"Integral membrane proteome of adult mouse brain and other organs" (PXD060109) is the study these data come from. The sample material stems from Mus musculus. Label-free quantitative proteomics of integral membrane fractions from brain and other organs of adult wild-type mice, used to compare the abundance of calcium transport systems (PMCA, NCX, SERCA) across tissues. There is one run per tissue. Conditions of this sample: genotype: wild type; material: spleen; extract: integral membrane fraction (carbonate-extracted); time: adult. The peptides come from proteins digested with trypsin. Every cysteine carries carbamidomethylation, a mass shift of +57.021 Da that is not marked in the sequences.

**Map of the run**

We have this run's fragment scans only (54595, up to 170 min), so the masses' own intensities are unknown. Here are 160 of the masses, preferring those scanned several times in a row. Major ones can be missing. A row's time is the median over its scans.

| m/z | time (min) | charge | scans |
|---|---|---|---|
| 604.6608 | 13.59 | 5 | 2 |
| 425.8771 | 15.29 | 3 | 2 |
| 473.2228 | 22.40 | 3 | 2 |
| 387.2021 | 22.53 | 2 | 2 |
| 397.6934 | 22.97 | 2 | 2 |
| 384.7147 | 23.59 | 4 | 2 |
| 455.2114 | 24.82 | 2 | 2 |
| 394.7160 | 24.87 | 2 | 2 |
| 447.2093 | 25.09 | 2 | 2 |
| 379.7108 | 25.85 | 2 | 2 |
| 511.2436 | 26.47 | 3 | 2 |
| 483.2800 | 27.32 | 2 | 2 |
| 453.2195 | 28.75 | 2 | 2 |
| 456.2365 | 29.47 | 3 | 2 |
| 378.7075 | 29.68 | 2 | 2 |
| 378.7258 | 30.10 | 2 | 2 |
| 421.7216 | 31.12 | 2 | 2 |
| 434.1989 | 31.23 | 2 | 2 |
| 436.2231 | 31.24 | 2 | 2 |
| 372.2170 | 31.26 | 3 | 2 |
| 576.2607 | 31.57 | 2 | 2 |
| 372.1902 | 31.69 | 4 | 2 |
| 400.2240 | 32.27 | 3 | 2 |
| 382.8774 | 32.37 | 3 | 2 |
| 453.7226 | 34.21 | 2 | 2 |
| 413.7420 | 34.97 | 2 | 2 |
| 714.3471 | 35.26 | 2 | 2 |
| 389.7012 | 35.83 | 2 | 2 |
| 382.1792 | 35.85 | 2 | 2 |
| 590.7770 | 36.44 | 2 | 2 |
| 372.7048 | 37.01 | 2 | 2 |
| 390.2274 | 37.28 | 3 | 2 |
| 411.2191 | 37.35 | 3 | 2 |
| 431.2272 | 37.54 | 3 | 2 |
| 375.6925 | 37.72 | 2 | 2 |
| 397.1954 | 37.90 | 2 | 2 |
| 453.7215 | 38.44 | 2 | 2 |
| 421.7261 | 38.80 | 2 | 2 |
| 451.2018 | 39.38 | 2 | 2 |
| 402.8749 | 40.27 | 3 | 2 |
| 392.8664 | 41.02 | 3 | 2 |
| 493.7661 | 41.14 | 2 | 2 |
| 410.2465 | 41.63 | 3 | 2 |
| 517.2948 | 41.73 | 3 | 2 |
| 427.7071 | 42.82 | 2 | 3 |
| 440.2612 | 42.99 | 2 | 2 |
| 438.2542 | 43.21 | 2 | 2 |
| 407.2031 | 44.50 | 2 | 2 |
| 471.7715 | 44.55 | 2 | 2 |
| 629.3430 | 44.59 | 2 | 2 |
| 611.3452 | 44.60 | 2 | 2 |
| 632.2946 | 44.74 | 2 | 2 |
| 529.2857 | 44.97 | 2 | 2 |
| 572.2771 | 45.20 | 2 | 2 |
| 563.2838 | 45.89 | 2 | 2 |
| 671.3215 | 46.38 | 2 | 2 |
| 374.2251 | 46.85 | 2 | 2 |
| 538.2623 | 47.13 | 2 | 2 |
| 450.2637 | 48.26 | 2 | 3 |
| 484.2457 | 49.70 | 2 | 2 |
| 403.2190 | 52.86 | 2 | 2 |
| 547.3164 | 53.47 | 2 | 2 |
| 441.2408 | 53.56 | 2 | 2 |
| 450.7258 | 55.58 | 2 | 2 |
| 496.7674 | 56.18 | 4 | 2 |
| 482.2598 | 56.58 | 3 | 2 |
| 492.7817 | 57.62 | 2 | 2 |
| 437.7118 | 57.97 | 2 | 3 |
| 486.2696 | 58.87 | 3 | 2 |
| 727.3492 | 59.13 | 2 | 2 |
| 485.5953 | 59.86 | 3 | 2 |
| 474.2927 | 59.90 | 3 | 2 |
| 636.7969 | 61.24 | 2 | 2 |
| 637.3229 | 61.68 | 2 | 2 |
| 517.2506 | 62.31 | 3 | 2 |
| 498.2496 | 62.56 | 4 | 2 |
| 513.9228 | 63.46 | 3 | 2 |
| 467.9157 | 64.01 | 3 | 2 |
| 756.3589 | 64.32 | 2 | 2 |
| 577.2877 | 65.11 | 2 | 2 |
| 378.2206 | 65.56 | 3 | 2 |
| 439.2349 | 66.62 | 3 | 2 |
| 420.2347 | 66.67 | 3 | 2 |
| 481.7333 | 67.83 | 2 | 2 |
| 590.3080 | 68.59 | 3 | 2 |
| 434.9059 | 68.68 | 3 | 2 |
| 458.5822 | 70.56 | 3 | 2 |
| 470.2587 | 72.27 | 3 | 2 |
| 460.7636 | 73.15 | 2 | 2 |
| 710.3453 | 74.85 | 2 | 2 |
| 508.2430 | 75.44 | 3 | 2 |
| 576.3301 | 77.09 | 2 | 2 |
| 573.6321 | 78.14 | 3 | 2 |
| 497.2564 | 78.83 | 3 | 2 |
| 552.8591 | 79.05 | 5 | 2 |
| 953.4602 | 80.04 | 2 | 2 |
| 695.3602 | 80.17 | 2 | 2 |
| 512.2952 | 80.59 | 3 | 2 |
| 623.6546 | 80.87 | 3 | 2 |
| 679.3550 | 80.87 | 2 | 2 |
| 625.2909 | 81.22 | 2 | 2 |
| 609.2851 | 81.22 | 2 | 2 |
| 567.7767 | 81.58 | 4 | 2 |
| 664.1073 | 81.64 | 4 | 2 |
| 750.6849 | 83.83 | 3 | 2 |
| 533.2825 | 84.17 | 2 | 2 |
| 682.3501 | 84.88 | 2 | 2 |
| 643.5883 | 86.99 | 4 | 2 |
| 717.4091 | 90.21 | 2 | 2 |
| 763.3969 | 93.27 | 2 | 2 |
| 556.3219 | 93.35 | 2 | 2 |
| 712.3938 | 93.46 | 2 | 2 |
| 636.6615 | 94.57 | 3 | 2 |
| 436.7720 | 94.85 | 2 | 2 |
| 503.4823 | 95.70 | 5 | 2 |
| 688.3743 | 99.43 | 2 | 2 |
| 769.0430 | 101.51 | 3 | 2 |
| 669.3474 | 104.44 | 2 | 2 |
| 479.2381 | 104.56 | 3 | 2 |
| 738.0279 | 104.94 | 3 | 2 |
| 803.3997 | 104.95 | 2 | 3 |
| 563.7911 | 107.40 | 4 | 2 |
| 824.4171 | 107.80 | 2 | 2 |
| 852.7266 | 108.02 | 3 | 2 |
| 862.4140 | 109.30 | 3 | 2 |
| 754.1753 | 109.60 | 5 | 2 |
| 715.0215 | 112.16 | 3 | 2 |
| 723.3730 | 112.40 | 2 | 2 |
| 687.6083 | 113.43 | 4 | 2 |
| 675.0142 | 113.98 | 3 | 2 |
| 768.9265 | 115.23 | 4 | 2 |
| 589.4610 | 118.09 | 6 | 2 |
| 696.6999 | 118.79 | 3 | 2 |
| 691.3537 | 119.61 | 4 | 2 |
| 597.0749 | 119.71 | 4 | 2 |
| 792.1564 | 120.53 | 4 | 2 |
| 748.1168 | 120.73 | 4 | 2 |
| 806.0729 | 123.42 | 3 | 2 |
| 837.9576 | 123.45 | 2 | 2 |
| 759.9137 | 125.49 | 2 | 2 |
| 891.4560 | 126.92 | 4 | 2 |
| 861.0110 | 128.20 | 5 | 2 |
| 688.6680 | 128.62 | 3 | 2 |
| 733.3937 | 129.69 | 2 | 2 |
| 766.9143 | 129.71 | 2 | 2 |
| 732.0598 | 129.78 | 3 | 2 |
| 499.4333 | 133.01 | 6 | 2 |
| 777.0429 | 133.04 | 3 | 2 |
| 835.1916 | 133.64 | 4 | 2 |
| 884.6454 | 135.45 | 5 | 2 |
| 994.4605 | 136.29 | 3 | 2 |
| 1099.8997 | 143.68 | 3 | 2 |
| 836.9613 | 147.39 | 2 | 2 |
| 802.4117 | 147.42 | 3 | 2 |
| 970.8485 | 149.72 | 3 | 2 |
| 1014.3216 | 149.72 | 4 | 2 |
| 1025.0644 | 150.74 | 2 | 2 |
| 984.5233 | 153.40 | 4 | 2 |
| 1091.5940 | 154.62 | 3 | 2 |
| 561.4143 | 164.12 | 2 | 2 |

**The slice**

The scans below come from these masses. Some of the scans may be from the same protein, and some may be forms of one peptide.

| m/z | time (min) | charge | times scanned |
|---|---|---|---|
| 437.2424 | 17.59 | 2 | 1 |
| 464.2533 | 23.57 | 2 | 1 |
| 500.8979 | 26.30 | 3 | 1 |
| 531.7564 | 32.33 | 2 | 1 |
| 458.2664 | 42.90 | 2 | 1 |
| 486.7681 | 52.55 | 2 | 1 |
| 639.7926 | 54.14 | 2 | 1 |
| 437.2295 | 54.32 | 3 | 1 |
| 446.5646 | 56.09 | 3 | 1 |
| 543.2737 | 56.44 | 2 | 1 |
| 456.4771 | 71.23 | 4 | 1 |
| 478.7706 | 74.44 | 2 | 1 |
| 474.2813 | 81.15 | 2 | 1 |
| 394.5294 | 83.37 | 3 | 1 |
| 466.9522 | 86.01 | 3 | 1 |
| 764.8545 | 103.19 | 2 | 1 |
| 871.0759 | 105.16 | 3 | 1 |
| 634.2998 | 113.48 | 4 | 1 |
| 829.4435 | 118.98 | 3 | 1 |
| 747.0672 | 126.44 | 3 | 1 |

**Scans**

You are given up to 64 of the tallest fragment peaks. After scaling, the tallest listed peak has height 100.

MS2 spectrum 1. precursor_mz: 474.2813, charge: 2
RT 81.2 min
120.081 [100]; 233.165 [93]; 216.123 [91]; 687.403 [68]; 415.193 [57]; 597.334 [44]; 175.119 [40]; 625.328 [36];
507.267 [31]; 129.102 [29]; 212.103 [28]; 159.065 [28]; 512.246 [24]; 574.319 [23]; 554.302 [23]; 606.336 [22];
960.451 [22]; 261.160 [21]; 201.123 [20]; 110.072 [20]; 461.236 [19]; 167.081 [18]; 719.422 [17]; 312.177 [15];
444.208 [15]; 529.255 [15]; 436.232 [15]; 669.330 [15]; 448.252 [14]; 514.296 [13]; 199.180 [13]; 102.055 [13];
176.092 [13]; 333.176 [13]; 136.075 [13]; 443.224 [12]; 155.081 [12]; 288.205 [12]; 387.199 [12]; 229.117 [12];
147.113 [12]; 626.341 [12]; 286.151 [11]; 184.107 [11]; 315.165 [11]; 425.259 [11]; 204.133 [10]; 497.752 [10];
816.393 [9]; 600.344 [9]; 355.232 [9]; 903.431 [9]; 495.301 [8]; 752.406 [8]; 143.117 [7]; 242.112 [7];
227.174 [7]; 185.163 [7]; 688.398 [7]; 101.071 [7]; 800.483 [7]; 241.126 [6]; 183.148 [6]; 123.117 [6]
Rank 1: FILIQEGK
Chance of being right: 0.99
Also possible: none
Identified fragments:
147.11 y1
204.13 y2
333.18 y3
461.24 y4
574.32 y5
687.40 y6
800.48 y7
261.16 b2
129.10 y1-H2O
315.17 y3-H2O
443.22 y4-H2O
444.21 y4-NH3
233.17 a2
355.23 int. LIQ
101.07 imm Q
102.06 imm E
120.08 imm F

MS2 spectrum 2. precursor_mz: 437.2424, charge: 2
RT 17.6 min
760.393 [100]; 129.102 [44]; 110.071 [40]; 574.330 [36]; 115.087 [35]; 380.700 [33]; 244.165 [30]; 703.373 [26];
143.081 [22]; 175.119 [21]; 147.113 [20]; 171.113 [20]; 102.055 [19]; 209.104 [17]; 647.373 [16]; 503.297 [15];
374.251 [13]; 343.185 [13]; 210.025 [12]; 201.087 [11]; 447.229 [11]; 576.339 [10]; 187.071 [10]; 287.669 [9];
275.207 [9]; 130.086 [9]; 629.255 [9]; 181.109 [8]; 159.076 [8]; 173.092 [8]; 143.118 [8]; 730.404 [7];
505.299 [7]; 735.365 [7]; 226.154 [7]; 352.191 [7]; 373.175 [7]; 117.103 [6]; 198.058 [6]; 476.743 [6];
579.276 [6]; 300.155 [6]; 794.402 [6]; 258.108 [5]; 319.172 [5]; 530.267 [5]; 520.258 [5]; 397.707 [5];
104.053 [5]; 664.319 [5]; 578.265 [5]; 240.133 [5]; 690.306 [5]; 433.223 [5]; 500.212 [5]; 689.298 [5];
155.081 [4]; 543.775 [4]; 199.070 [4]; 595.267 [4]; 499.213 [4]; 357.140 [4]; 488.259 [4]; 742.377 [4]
Rank 1: IGEAEAKR
Chance of being right: 0.99
Also possible: none
Identified fragments:
175.12 y1
374.25 y3
503.30 y4
574.33 y5
287.67 y5++
703.37 y6
352.19 y6++
760.39 y7
380.70 y7++
171.11 b2
300.16 b3
343.19 y6-H2O++
742.38 y7-H2O
143.12 a2
258.11 int. GEA
102.06 imm E

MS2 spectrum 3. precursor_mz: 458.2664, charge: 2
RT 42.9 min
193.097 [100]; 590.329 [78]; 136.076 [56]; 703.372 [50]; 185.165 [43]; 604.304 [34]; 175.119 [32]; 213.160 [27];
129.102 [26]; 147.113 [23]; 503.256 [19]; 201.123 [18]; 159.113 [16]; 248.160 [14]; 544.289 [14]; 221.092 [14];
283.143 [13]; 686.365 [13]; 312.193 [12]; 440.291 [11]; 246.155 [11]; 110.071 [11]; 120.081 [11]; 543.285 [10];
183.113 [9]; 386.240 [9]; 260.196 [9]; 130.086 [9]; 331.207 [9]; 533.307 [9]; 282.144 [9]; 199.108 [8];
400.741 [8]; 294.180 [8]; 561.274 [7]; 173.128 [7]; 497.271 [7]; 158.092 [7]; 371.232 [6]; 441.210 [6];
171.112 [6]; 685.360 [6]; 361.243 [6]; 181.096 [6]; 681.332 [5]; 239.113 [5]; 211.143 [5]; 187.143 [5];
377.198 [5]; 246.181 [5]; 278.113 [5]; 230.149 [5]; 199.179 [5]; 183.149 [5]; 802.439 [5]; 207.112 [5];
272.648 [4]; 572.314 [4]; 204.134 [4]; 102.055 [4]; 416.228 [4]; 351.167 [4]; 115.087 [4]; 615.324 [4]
Rank 1: LVVTGAEAR
Chance of being right: 0.99
Also possible: none
Identified fragments:
175.12 y1
246.16 y2
503.26 y5
604.30 y6
703.37 y7
802.44 y8
213.16 b2
158.09 y1-NH3
685.36 y7-H2O
185.17 a2
102.06 imm E

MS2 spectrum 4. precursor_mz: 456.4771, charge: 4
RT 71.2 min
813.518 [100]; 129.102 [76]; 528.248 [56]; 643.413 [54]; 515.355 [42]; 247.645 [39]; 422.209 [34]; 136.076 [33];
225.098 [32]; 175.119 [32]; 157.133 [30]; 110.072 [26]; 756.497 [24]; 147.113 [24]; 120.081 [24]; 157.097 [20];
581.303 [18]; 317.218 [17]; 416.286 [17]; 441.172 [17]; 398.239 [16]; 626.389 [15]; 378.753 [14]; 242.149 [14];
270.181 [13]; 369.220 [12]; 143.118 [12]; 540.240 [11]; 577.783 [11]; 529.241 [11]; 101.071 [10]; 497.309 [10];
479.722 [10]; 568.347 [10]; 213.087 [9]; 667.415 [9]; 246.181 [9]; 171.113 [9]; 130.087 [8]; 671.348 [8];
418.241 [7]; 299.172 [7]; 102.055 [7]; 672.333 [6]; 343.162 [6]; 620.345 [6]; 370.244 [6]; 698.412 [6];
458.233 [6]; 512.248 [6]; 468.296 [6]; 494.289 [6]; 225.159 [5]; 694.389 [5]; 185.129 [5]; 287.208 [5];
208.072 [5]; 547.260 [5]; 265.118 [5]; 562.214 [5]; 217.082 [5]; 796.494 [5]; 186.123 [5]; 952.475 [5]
Rank 1: AIMAHM[Oxidation]TVEEIYKDR
Chance of being right: 0.50
Also possible: AIM[Oxidation]AHMTVEEIYKDR, 0.40
The doubt is over which residue is modified.
Identified fragments, assuming the first:
175.12 y1
418.24 y3
581.30 y4
694.39 y5
952.48 y7
185.13 b2
157.13 a2
102.06 imm E
110.07 imm H
136.08 imm Y
Probable co-eluting peptide: VGLQVVAVK/2 at m/z 456.80, with y1 147.11, b2 157.10, y2 246.18, b3 270.18, y3 317.22, b4 398.24, y4 416.29, b5 497.31, y5 515.36, y6 643.41, b7 667.42, y7 756.50, y8 813.52

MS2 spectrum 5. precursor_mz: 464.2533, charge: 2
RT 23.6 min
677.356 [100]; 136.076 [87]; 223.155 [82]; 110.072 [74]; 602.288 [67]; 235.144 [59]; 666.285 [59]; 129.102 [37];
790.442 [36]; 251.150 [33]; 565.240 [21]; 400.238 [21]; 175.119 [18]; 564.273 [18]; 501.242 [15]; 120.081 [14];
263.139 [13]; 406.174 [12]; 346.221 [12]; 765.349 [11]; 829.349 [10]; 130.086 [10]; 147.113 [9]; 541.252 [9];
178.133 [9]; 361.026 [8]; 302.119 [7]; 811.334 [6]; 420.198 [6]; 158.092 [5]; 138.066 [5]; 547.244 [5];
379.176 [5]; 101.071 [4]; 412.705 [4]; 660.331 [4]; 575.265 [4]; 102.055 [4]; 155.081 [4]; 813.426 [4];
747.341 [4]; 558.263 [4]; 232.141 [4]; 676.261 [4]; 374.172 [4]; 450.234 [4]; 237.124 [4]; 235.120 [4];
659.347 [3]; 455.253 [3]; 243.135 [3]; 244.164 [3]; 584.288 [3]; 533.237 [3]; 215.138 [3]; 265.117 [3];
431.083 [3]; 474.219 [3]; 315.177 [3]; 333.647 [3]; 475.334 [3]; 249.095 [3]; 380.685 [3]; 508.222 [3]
Rank 1: HIINTSSR
Chance of being right: 0.99
Also possible: none
Identified fragments:
175.12 y1
450.23 y4
564.27 y5
677.36 y6
790.44 y7
251.15 b2
158.09 y1-NH3
547.24 y5-NH3
659.35 y6-H2O
660.33 y6-NH3
346.22 b3-H2O
223.16 a2
455.25 precursor-H2O++
110.07 imm H
Probable co-eluting peptide: VYTGEM[Oxidation]GR/2 at m/z 464.71, with y2 232.14, b2 263.14, y3 379.18, y4 508.22, y5 565.24, y6 666.29, y7 829.35

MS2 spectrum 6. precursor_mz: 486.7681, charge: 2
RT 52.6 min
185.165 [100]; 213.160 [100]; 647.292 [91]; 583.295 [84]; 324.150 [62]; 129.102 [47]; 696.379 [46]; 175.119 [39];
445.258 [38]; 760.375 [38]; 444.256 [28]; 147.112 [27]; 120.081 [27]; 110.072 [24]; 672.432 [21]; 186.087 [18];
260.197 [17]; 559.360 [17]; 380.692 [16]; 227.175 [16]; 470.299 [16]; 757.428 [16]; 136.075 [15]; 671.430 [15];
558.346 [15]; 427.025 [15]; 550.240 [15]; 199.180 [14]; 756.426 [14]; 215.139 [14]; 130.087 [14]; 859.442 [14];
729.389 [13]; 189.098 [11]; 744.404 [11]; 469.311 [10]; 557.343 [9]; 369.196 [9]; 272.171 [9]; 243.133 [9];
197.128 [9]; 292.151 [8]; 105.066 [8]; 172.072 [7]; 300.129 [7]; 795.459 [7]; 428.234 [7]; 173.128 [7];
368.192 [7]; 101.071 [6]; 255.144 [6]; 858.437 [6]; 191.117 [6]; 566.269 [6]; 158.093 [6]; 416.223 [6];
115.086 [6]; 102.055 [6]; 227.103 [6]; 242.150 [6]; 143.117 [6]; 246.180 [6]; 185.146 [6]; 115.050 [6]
Rank 1: IVLPNM[Oxidation]NR
Chance of being right: 0.99
Also possible: none
Identified fragments:
175.12 y1
550.24 y4
647.29 y5
324.15 y5++
760.38 y6
380.69 y6++
859.44 y7
213.16 b2
158.09 y1-NH3
583.30 y5-CH4SO
292.15 y5-CH4SO++
696.38 y6-CH4SO
185.17 a2
Probable co-eluting peptide: GGGQIIPTAR/2 at m/z 485.28, with b2 115.05, b3 172.07, b4 300.13, y4 444.26, y5 557.34

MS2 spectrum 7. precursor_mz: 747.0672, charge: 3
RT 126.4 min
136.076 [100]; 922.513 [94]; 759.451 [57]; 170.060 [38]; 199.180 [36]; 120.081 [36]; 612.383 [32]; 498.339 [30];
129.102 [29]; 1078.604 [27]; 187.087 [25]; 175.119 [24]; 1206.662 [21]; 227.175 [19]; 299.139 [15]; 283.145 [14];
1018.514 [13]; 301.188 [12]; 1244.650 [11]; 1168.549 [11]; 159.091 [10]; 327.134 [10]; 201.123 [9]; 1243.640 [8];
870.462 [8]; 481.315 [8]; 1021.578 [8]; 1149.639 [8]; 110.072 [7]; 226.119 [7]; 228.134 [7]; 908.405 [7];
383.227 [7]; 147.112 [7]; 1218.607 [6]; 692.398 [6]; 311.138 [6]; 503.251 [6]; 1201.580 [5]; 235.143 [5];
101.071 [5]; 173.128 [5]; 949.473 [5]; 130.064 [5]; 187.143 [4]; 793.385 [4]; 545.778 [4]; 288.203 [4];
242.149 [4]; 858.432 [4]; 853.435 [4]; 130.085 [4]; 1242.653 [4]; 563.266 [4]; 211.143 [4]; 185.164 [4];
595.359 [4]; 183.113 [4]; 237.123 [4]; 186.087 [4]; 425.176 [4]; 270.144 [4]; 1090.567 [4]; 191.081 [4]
Rank 1: IISSIQNNYGAGVYFNPLIR
Chance of being right: 0.99
Also possible: none
Identified fragments:
175.12 y1
288.20 y2
498.34 y4
612.38 y5
759.45 y6
922.51 y7
1021.58 y8
1078.60 y9
1149.64 y10
1206.66 y11
227.18 b2
870.46 b8
1218.61 b12
481.32 y4-NH3
595.36 y5-NH3
383.23 b4-H2O
853.44 b8-NH3
1201.58 b12-NH3
199.18 a2
173.13 int. IS-CO
183.11 int. IS-H2O
186.09 int. GAG
201.12 int. IS
211.14 int. PL
228.13 int. AGV
242.15 int. IQ
283.15 int. YF-CO
311.14 int. YF
101.07 imm Q
120.08 imm F
136.08 imm Y

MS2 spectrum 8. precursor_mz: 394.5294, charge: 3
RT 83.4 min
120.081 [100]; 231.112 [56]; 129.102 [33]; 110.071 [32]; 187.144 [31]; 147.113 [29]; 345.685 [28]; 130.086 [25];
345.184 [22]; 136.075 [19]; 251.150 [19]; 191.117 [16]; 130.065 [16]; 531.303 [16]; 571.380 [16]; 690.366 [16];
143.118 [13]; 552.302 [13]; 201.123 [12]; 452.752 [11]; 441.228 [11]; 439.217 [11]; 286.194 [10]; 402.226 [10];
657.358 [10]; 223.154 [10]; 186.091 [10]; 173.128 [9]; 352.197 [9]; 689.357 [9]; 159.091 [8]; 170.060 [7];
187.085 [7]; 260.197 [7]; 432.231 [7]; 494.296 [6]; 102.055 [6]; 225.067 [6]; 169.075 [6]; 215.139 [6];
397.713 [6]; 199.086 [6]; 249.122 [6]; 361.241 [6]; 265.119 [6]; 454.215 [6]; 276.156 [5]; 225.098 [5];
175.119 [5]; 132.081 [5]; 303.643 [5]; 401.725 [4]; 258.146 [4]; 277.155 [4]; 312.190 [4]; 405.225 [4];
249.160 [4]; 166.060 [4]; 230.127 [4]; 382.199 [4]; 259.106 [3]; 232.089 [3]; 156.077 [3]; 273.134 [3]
Rank 1: NWSHYSFLK
Chance of being right: 0.99
Also possible: none
Identified fragments:
147.11 y1
260.20 y2
494.30 y4
657.36 y5
397.71 y6++
441.23 y7++
129.10 y1-H2O
130.09 y1-NH3
273.13 a2
110.07 imm H
120.08 imm F
136.08 imm Y
159.09 imm W

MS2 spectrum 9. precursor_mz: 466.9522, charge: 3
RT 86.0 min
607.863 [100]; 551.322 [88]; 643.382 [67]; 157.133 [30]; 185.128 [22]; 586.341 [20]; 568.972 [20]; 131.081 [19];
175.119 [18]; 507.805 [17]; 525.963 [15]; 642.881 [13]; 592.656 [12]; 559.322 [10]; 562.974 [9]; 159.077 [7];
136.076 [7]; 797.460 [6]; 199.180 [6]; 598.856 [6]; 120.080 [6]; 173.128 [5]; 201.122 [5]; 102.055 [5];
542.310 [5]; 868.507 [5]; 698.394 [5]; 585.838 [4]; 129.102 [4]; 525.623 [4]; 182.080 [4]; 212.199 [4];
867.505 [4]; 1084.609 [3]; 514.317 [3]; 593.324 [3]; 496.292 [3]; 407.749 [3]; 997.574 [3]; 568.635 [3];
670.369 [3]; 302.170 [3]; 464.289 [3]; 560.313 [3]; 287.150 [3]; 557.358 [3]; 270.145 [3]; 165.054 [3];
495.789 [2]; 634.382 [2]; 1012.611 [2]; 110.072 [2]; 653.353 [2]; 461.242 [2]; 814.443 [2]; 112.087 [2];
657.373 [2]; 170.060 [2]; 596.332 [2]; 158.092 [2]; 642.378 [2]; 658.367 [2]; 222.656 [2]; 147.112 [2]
Rank 1: LAISSIVRPSSIR
Chance of being right: 0.99
Also possible: none
Identified fragments:
175.12 y1
559.32 y5
407.75 y7++
464.29 y8++
507.81 y9++
551.32 y10++
607.86 y11++
643.38 y12++
185.13 b2
158.09 y1-NH3
698.39 y6-NH3
797.46 y7-NH3
997.57 y9-NH3
1084.61 y10-NH3
598.86 y11-H2O++
634.38 y12-H2O++
157.13 a2
173.13 int. IS-CO
201.12 int. IS
112.09 imm R-NH3

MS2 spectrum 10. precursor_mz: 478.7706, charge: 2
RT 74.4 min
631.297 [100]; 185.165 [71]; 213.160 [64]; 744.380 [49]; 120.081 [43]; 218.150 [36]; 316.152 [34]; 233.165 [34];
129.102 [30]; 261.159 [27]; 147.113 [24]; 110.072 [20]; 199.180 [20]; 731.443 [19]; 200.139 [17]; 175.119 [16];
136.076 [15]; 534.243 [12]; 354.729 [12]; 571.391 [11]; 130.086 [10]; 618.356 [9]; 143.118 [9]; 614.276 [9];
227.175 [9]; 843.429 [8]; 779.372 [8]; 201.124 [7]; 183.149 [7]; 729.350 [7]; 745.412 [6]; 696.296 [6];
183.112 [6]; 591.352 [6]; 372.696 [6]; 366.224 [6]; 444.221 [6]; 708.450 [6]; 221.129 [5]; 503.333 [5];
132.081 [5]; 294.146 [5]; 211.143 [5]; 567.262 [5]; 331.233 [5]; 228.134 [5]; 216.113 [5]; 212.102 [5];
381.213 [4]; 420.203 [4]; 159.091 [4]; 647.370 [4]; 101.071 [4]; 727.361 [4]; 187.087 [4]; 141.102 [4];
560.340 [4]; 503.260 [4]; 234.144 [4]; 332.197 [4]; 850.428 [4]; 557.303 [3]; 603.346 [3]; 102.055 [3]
Compared with scan 6, the neutral mass is about 16.00 Da lighter. Recurring here: that scan's b2 and y1. Shifted by that mass, divided by the ion's charge: that scan's y4 to 534.24, y5 to 631.30, y5++ to 316.15, y6 to 744.38, y6++ to 372.70.
Rank 1: IVLPNMNR
Chance of being right: 0.98
Also possible: none
Identified fragments:
175.12 y1
420.20 y3
534.24 y4
631.30 y5
316.15 y5++
744.38 y6
372.70 y6++
213.16 b2
614.28 y5-NH3
727.36 y6-NH3
185.17 a2
183.15 int. LP-CO
211.14 int. LP
212.10 int. PN

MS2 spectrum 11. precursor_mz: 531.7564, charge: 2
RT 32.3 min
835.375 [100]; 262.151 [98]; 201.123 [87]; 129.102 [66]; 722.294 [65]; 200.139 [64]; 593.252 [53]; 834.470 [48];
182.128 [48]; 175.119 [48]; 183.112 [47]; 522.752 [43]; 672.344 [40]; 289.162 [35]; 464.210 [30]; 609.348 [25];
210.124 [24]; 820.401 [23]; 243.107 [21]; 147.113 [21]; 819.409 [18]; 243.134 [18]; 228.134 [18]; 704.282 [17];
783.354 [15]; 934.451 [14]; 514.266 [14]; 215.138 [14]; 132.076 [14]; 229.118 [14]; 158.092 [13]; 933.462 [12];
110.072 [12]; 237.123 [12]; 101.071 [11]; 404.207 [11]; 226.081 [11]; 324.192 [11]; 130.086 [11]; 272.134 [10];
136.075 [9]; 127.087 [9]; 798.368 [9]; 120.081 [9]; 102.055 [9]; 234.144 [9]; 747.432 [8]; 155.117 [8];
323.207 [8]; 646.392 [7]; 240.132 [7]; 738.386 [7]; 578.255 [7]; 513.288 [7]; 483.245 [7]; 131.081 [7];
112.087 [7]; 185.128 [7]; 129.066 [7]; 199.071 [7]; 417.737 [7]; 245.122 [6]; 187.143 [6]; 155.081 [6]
Rank 1: QVLEESDSR
Chance of being right: 0.99
Also possible: none
Identified fragments:
175.12 y1
262.15 y2
464.21 y4
593.25 y5
722.29 y6
835.38 y7
934.45 y8
228.13 b2
158.09 y1-NH3
245.12 y2-NH3
704.28 y6-H2O
210.12 b2-H2O
323.21 b3-H2O
324.19 b3-NH3
783.35 b7-H2O
101.07 a1
200.14 a2
522.75 precursor-H2O++
215.14 int. LE-CO
243.13 int. LE
102.06 imm E
112.09 imm R-NH3

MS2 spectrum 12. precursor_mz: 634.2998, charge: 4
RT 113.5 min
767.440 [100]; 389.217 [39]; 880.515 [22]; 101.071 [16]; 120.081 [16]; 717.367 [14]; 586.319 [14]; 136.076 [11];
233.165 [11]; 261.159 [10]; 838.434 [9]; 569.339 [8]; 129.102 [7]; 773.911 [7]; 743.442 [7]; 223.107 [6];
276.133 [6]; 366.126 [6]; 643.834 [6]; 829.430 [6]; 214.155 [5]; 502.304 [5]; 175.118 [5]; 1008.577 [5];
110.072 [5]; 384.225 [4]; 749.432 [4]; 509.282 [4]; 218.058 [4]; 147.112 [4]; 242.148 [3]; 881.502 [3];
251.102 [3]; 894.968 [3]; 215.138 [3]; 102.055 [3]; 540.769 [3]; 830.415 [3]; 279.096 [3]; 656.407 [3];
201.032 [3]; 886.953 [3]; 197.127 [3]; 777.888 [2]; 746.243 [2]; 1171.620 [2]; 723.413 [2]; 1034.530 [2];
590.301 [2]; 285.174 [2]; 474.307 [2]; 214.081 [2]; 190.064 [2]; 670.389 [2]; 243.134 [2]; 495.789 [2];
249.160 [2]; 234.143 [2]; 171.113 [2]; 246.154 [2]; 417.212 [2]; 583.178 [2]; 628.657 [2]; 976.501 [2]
Rank 1: GCSYDYIEIFDGPHHSSPLIAR
Chance of being right: 0.99
Also possible: none
Identified fragments:
175.12 y1
246.15 y2
656.41 y6
743.44 y7
509.28 y9++
1171.62 y11
586.32 y11++
643.83 y12++
717.37 y13++
773.91 y14++
838.43 y15++
894.97 y16++
976.50 y17++
218.06 b2
583.18 b5
746.24 b6
829.43 y15-H2O++
190.06 a2
366.13 int. SYD
102.06 imm E
110.07 imm H
120.08 imm F
136.08 imm Y
Probable co-eluting peptide: LFQLPTPPLSR/2 at m/z 634.87, with b2 261.16, b3 389.22, b4 502.30, y5 569.34, y6 670.39, y7 767.44, y9 1008.58

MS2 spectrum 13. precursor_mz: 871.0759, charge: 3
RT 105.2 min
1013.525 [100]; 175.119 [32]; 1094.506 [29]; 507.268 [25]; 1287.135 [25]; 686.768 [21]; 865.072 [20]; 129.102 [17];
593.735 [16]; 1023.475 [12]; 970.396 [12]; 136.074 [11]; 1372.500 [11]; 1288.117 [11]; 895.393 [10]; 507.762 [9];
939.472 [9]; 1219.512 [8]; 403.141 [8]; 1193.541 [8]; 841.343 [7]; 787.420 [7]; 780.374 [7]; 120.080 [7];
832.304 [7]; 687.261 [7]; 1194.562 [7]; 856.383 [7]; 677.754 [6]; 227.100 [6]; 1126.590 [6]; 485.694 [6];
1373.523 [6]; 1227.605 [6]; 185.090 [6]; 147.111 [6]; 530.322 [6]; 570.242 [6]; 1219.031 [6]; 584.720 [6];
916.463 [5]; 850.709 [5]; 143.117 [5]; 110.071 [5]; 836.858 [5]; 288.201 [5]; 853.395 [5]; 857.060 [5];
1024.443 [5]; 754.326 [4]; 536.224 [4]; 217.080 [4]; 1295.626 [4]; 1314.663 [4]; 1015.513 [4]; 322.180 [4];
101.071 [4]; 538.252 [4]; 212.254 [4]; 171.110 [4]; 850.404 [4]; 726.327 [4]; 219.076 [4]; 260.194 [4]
Rank 1: M[Oxidation]AEQHDLETDADLLPEQEEIIR
Chance of being right: 0.99
Also possible: none
Identified fragments:
175.12 y1
288.20 y2
530.32 y4
787.42 y6
916.46 y7
1013.53 y8
507.27 y8++
1126.59 y9
219.08 b2
841.34 b7
970.40 b8
485.69 b8++
536.22 b9++
593.74 b10++
1372.50 b12
686.77 b12++
1219.03 b21++
584.72 b10-H2O++
677.75 b12-H2O++
865.07 precursor-H2O+++
217.08 int. TD
227.10 int. PE
403.14 int. TDAD
726.33 int. PEQEEI
101.07 imm Q
110.07 imm H

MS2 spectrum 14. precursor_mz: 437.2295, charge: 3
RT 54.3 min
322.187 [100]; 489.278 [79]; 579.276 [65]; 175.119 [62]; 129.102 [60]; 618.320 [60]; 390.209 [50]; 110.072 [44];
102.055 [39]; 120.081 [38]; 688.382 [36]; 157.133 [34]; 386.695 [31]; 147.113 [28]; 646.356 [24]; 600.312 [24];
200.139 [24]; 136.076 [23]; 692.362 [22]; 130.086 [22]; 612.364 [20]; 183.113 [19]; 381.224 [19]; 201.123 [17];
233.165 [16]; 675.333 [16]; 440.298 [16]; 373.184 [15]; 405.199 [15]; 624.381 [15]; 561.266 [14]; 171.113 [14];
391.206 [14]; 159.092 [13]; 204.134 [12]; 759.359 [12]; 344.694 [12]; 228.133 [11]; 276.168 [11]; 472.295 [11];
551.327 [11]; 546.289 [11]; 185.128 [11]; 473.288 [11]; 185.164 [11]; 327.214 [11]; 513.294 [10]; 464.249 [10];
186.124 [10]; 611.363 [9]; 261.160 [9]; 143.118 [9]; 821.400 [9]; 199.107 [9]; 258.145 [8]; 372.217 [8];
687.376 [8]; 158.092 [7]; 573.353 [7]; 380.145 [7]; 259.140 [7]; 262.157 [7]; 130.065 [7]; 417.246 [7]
Rank 1: KATYDIEVNTR
Chance of being right: 0.99
Also possible: none
Identified fragments:
175.12 y1
276.17 y2
390.21 y3
489.28 y4
618.32 y5
200.14 b2
464.25 b4
579.28 b5
692.36 b6
821.40 b7
158.09 y1-NH3
259.14 y2-NH3
373.18 y3-NH3
600.31 y5-H2O
183.11 b2-NH3
561.27 b5-H2O
675.33 b6-NH3
380.15 int. TYD
102.06 imm E
136.08 imm Y

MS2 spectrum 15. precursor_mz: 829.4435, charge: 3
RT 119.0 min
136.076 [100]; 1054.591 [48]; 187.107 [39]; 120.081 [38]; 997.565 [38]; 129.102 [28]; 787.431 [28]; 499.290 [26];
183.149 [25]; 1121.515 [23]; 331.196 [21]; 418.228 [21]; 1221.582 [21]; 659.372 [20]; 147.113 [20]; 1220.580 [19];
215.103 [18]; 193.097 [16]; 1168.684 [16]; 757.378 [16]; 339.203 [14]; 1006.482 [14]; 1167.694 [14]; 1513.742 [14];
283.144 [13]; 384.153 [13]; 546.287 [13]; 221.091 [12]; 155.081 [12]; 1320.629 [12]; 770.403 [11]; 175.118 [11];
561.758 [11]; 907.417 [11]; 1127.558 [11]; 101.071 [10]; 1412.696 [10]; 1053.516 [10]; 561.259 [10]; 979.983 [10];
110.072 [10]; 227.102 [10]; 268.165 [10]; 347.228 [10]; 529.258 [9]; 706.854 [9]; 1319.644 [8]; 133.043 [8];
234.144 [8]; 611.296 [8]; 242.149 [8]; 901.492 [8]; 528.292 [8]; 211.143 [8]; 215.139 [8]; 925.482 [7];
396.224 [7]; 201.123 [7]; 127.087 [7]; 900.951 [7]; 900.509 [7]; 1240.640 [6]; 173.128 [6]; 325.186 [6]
Rank 1: DVGSYQEKVDVVLGPIQLQSPSK
Chance of being right: 0.99
Also possible: none
Identified fragments:
147.11 y1
234.14 y2
331.20 y3
418.23 y4
546.29 y5
659.37 y6
787.43 y7
900.51 y8
997.57 y9
499.29 y9++
1054.59 y10
1167.69 y11
215.10 b2
907.42 b8
1006.48 b9
1121.52 b10
561.26 b10++
1220.58 b11
1319.64 b12
129.10 y1-H2O
529.26 y5-NH3
770.40 y7-NH3
187.11 a2
127.09 int. GP-CO
155.08 int. GP
183.15 int. PI-CO
211.14 int. PI
242.15 int. IQ
268.17 int. LGP
339.20 int. PIQ
396.22 int. GPIQ
101.07 imm Q
136.08 imm Y
561.76 b10++ isotope
1221.58 b11 isotope

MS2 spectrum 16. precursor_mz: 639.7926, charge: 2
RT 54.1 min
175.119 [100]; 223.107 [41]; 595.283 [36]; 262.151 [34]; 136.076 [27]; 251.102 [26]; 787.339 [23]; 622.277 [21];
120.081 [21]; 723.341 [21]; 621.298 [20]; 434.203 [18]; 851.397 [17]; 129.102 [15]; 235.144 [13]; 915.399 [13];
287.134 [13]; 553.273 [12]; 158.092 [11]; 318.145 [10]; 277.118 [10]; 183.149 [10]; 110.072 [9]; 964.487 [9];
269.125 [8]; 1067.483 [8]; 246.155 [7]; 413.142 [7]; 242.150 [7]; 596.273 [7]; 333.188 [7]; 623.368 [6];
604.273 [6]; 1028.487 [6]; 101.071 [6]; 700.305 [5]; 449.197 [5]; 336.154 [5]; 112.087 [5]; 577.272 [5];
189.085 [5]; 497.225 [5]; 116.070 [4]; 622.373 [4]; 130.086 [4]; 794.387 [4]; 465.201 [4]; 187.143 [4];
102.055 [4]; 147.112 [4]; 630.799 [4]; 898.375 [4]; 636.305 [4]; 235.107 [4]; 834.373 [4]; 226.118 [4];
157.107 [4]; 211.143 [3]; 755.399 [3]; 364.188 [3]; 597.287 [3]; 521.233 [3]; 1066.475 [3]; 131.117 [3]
Rank 1: SYLQSM[Oxidation]GYSAR
Chance of being right: 0.99
Also possible: none
Identified fragments:
175.12 y1
246.16 y2
333.19 y3
553.27 y5
700.31 y6
787.34 y7
915.40 y8
1028.49 y9
596.27 y10++
251.10 b2
364.19 b3
157.11 y1-H2O
158.09 y1-NH3
636.31 y6-CH4SO
723.34 y7-CH4SO
851.40 y8-CH4SO
898.38 y8-NH3
449.20 y8-H2O++
964.49 y9-CH4SO
223.11 a2
242.15 int. LQ
101.07 imm Q
112.09 imm R-NH3
136.08 imm Y

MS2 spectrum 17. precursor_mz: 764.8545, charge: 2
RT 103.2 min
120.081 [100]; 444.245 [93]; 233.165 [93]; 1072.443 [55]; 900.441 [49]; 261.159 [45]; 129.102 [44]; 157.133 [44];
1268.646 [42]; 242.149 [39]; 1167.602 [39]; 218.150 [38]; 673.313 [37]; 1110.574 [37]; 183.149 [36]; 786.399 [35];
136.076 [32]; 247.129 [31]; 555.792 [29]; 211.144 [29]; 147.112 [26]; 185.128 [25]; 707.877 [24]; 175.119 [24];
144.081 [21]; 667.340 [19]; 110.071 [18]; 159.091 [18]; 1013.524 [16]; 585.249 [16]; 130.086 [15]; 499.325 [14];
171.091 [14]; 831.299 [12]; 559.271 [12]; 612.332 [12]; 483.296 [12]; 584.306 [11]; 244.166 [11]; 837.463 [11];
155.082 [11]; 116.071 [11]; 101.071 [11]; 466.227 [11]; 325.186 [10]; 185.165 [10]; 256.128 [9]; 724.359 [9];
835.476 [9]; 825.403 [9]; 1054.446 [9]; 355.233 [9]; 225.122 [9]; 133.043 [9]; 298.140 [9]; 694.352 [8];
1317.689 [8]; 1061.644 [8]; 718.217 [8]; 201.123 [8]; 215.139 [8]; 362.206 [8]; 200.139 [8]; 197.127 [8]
Rank 1: LQLQEDDDDPLID
Chance of being right: 0.90
Also possible: none
Identified fragments:
247.13 y2
242.15 b2
355.23 b3
483.30 b4
612.33 b5
1072.44 b9
225.12 b2-NH3
1054.45 b9-H2O
101.07 imm Q
Probable co-eluting peptide: FLTGPLNLNDPEAK/2 at m/z 764.90, with y1 147.11, y2 218.15, b2 261.16, b3 362.21, y4 444.25, y5 559.27, y6 673.31, y7 786.40, y8 900.44, y9 1013.52, y10 1110.57, y11 1167.60, y12 1268.65

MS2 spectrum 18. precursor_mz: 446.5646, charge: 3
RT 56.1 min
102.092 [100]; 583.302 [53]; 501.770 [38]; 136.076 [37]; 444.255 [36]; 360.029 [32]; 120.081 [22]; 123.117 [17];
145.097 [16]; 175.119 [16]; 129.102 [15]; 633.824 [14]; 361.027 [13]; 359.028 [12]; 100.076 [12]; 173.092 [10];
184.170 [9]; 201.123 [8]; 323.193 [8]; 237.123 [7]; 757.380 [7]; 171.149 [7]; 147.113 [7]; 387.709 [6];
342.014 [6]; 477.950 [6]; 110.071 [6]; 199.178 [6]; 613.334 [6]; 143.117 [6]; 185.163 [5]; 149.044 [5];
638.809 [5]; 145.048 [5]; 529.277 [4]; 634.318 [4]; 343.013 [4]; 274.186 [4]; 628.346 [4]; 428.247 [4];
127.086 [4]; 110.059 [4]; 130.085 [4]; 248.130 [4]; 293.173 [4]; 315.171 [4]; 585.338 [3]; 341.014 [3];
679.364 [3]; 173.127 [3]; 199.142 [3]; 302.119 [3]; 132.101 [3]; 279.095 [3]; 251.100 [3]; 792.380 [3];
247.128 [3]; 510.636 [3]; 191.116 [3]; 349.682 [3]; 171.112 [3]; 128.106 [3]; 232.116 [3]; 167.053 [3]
Rank 1: ATYDIEVNTRR
Chance of being right: 0.99
Also possible: none
Identified fragments:
175.12 y1
323.19 y5++
444.26 y7++
501.77 y8++
583.30 y9++
633.82 y10++
173.09 b2
792.38 b7
628.35 y5-NH3
145.10 a2
136.08 imm Y

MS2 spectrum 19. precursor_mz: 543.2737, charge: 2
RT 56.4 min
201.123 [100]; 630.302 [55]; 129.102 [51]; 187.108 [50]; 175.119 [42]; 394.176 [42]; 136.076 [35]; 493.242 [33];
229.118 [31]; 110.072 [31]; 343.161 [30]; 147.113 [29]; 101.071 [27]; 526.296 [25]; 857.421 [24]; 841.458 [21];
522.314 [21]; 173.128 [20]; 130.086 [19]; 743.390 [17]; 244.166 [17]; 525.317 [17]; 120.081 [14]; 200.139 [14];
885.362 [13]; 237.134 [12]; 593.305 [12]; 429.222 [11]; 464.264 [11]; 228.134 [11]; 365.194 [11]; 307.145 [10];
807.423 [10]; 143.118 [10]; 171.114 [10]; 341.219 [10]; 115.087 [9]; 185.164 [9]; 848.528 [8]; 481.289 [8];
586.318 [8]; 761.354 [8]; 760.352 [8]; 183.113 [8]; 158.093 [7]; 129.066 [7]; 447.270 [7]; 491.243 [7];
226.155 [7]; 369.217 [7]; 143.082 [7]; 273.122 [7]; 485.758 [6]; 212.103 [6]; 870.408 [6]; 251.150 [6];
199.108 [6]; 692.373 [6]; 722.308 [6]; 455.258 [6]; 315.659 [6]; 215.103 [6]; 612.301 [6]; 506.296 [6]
Rank 1: DLNIHVSCK
Chance of being right: 0.99
Also possible: none
Identified fragments:
147.11 y1
307.15 y2
394.18 y3
493.24 y4
630.30 y5
315.66 y5++
743.39 y6
857.42 y7
429.22 y7++
485.76 y8++
229.12 b2
343.16 b3
593.31 b5
692.37 b6
129.10 y1-H2O
130.09 y1-NH3
612.30 y5-H2O
201.12 a2
187.11 int. VS
200.14 int. LN-CO
228.13 int. LN
237.13 int. HV
251.15 int. IH
341.22 int. LNI
365.19 int. NIH
464.26 int. NIHV
110.07 imm H

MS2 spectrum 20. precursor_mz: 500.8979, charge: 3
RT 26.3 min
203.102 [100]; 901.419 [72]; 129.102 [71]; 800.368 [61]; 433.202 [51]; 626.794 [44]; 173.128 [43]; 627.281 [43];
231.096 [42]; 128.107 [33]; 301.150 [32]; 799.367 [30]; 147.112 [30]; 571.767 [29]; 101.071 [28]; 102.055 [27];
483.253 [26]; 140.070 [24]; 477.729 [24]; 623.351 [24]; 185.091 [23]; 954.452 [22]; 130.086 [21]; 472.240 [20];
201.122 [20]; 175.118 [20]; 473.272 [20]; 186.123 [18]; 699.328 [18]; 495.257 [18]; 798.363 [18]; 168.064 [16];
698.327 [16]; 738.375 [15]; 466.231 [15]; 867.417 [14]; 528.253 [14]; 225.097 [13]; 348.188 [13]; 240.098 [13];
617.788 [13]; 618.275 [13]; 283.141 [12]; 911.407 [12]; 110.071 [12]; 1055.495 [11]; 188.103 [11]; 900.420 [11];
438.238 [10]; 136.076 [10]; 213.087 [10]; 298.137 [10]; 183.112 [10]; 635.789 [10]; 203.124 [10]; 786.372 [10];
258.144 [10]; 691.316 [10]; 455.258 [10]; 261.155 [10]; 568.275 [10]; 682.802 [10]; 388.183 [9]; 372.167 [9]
Rank 1: TEQSTSEDKFSNK
Chance of being right: 0.99
Also possible: none
Identified fragments:
147.11 y1
261.16 y2
348.19 y3
495.26 y4
623.35 y5
738.38 y6
867.42 y7
954.45 y8
477.73 y8++
1055.50 y9
528.25 y9++
571.77 y10++
635.79 y11++
231.10 b2
129.10 y1-H2O
130.09 y1-NH3
626.79 y11-H2O++
627.28 y11-NH3++
691.32 y12-H2O++
213.09 b2-H2O
203.10 a2
101.07 imm Q
102.06 imm E

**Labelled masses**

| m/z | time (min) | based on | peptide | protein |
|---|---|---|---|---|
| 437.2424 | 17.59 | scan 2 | IGEAEAKR | Flot1 |
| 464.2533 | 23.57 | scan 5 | HIINTSSR | Pdzd8 |
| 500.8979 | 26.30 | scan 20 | TEQSTSEDKFSNK | Slk |
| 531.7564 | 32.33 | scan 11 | QVLEESDSR | Slc30a5 |
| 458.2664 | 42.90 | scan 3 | LVVTGAEAR | Slk |
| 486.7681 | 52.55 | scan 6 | IVLPNM[Oxidation]NR | Dmbt1 |
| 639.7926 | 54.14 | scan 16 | SYLQSM[Oxidation]GYSAR | Dmbt1 |
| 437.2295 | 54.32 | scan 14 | KATYDIEVNTR | Flot1 |
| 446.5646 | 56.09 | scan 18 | ATYDIEVNTRR | Flot1 |
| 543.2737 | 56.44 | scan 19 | DLNIHVSCK | Dmbt1 |
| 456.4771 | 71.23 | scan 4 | AIMAHM[Oxidation]TVEEIYKDR (site uncertain) | Flot1 |
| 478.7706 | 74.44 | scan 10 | IVLPNMNR | Dmbt1 |
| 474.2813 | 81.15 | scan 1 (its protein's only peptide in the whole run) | FILIQEGK | Lilrb4a (or a close relative) (rests on one peptide) |
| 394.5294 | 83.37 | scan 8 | NWSHYSFLK | Tamm41 |
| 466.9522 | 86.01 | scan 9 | LAISSIVRPSSIR | Tamm41 |
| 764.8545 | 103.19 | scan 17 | LQLQEDDDDPLID | Enpp4 |
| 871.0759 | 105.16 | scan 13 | M[Oxidation]AEQHDLETDADLLPEQEEIIR | Ecpas |
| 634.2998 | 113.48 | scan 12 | GCSYDYIEIFDGPHHSSPLIAR | Dmbt1 |
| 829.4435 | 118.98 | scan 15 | DVGSYQEKVDVVLGPIQLQSPSK | Dmbt1 |
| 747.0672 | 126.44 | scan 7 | IISSIQNNYGAGVYFNPLIR | Tamm41 |

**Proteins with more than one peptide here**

- Scans 2, 4, 14 and 18: 4 peptides of Flotillin-1 (Flot1, O08917). These scans cover residues 110-124, 178-185 and 220-231 of its 428 residues.
- Scans 3 and 20: 2 peptides of STE20-like serine/threonine-protein kinase (Slk, O54988). These scans cover residues 367-379 and 654-662 of its 1233 residues.
- Scans 6, 10, 12, 15, 16 and 19: 5 peptides of Scavenger receptor cysteine-rich domain-containing protein DMBT1 (Dmbt1, Q60997). These scans cover residues 1053-1060, 1683-1704, 1764-1774, 1836-1844 and 2003-2025 of its 2085 residues.
- Scans 7, 8 and 9: 3 peptides of Phosphatidate cytidylyltransferase, mitochondrial (Tamm41, Q3TUH1). These scans cover residues 69-77, 83-102 and 291-303 of its 337 residues.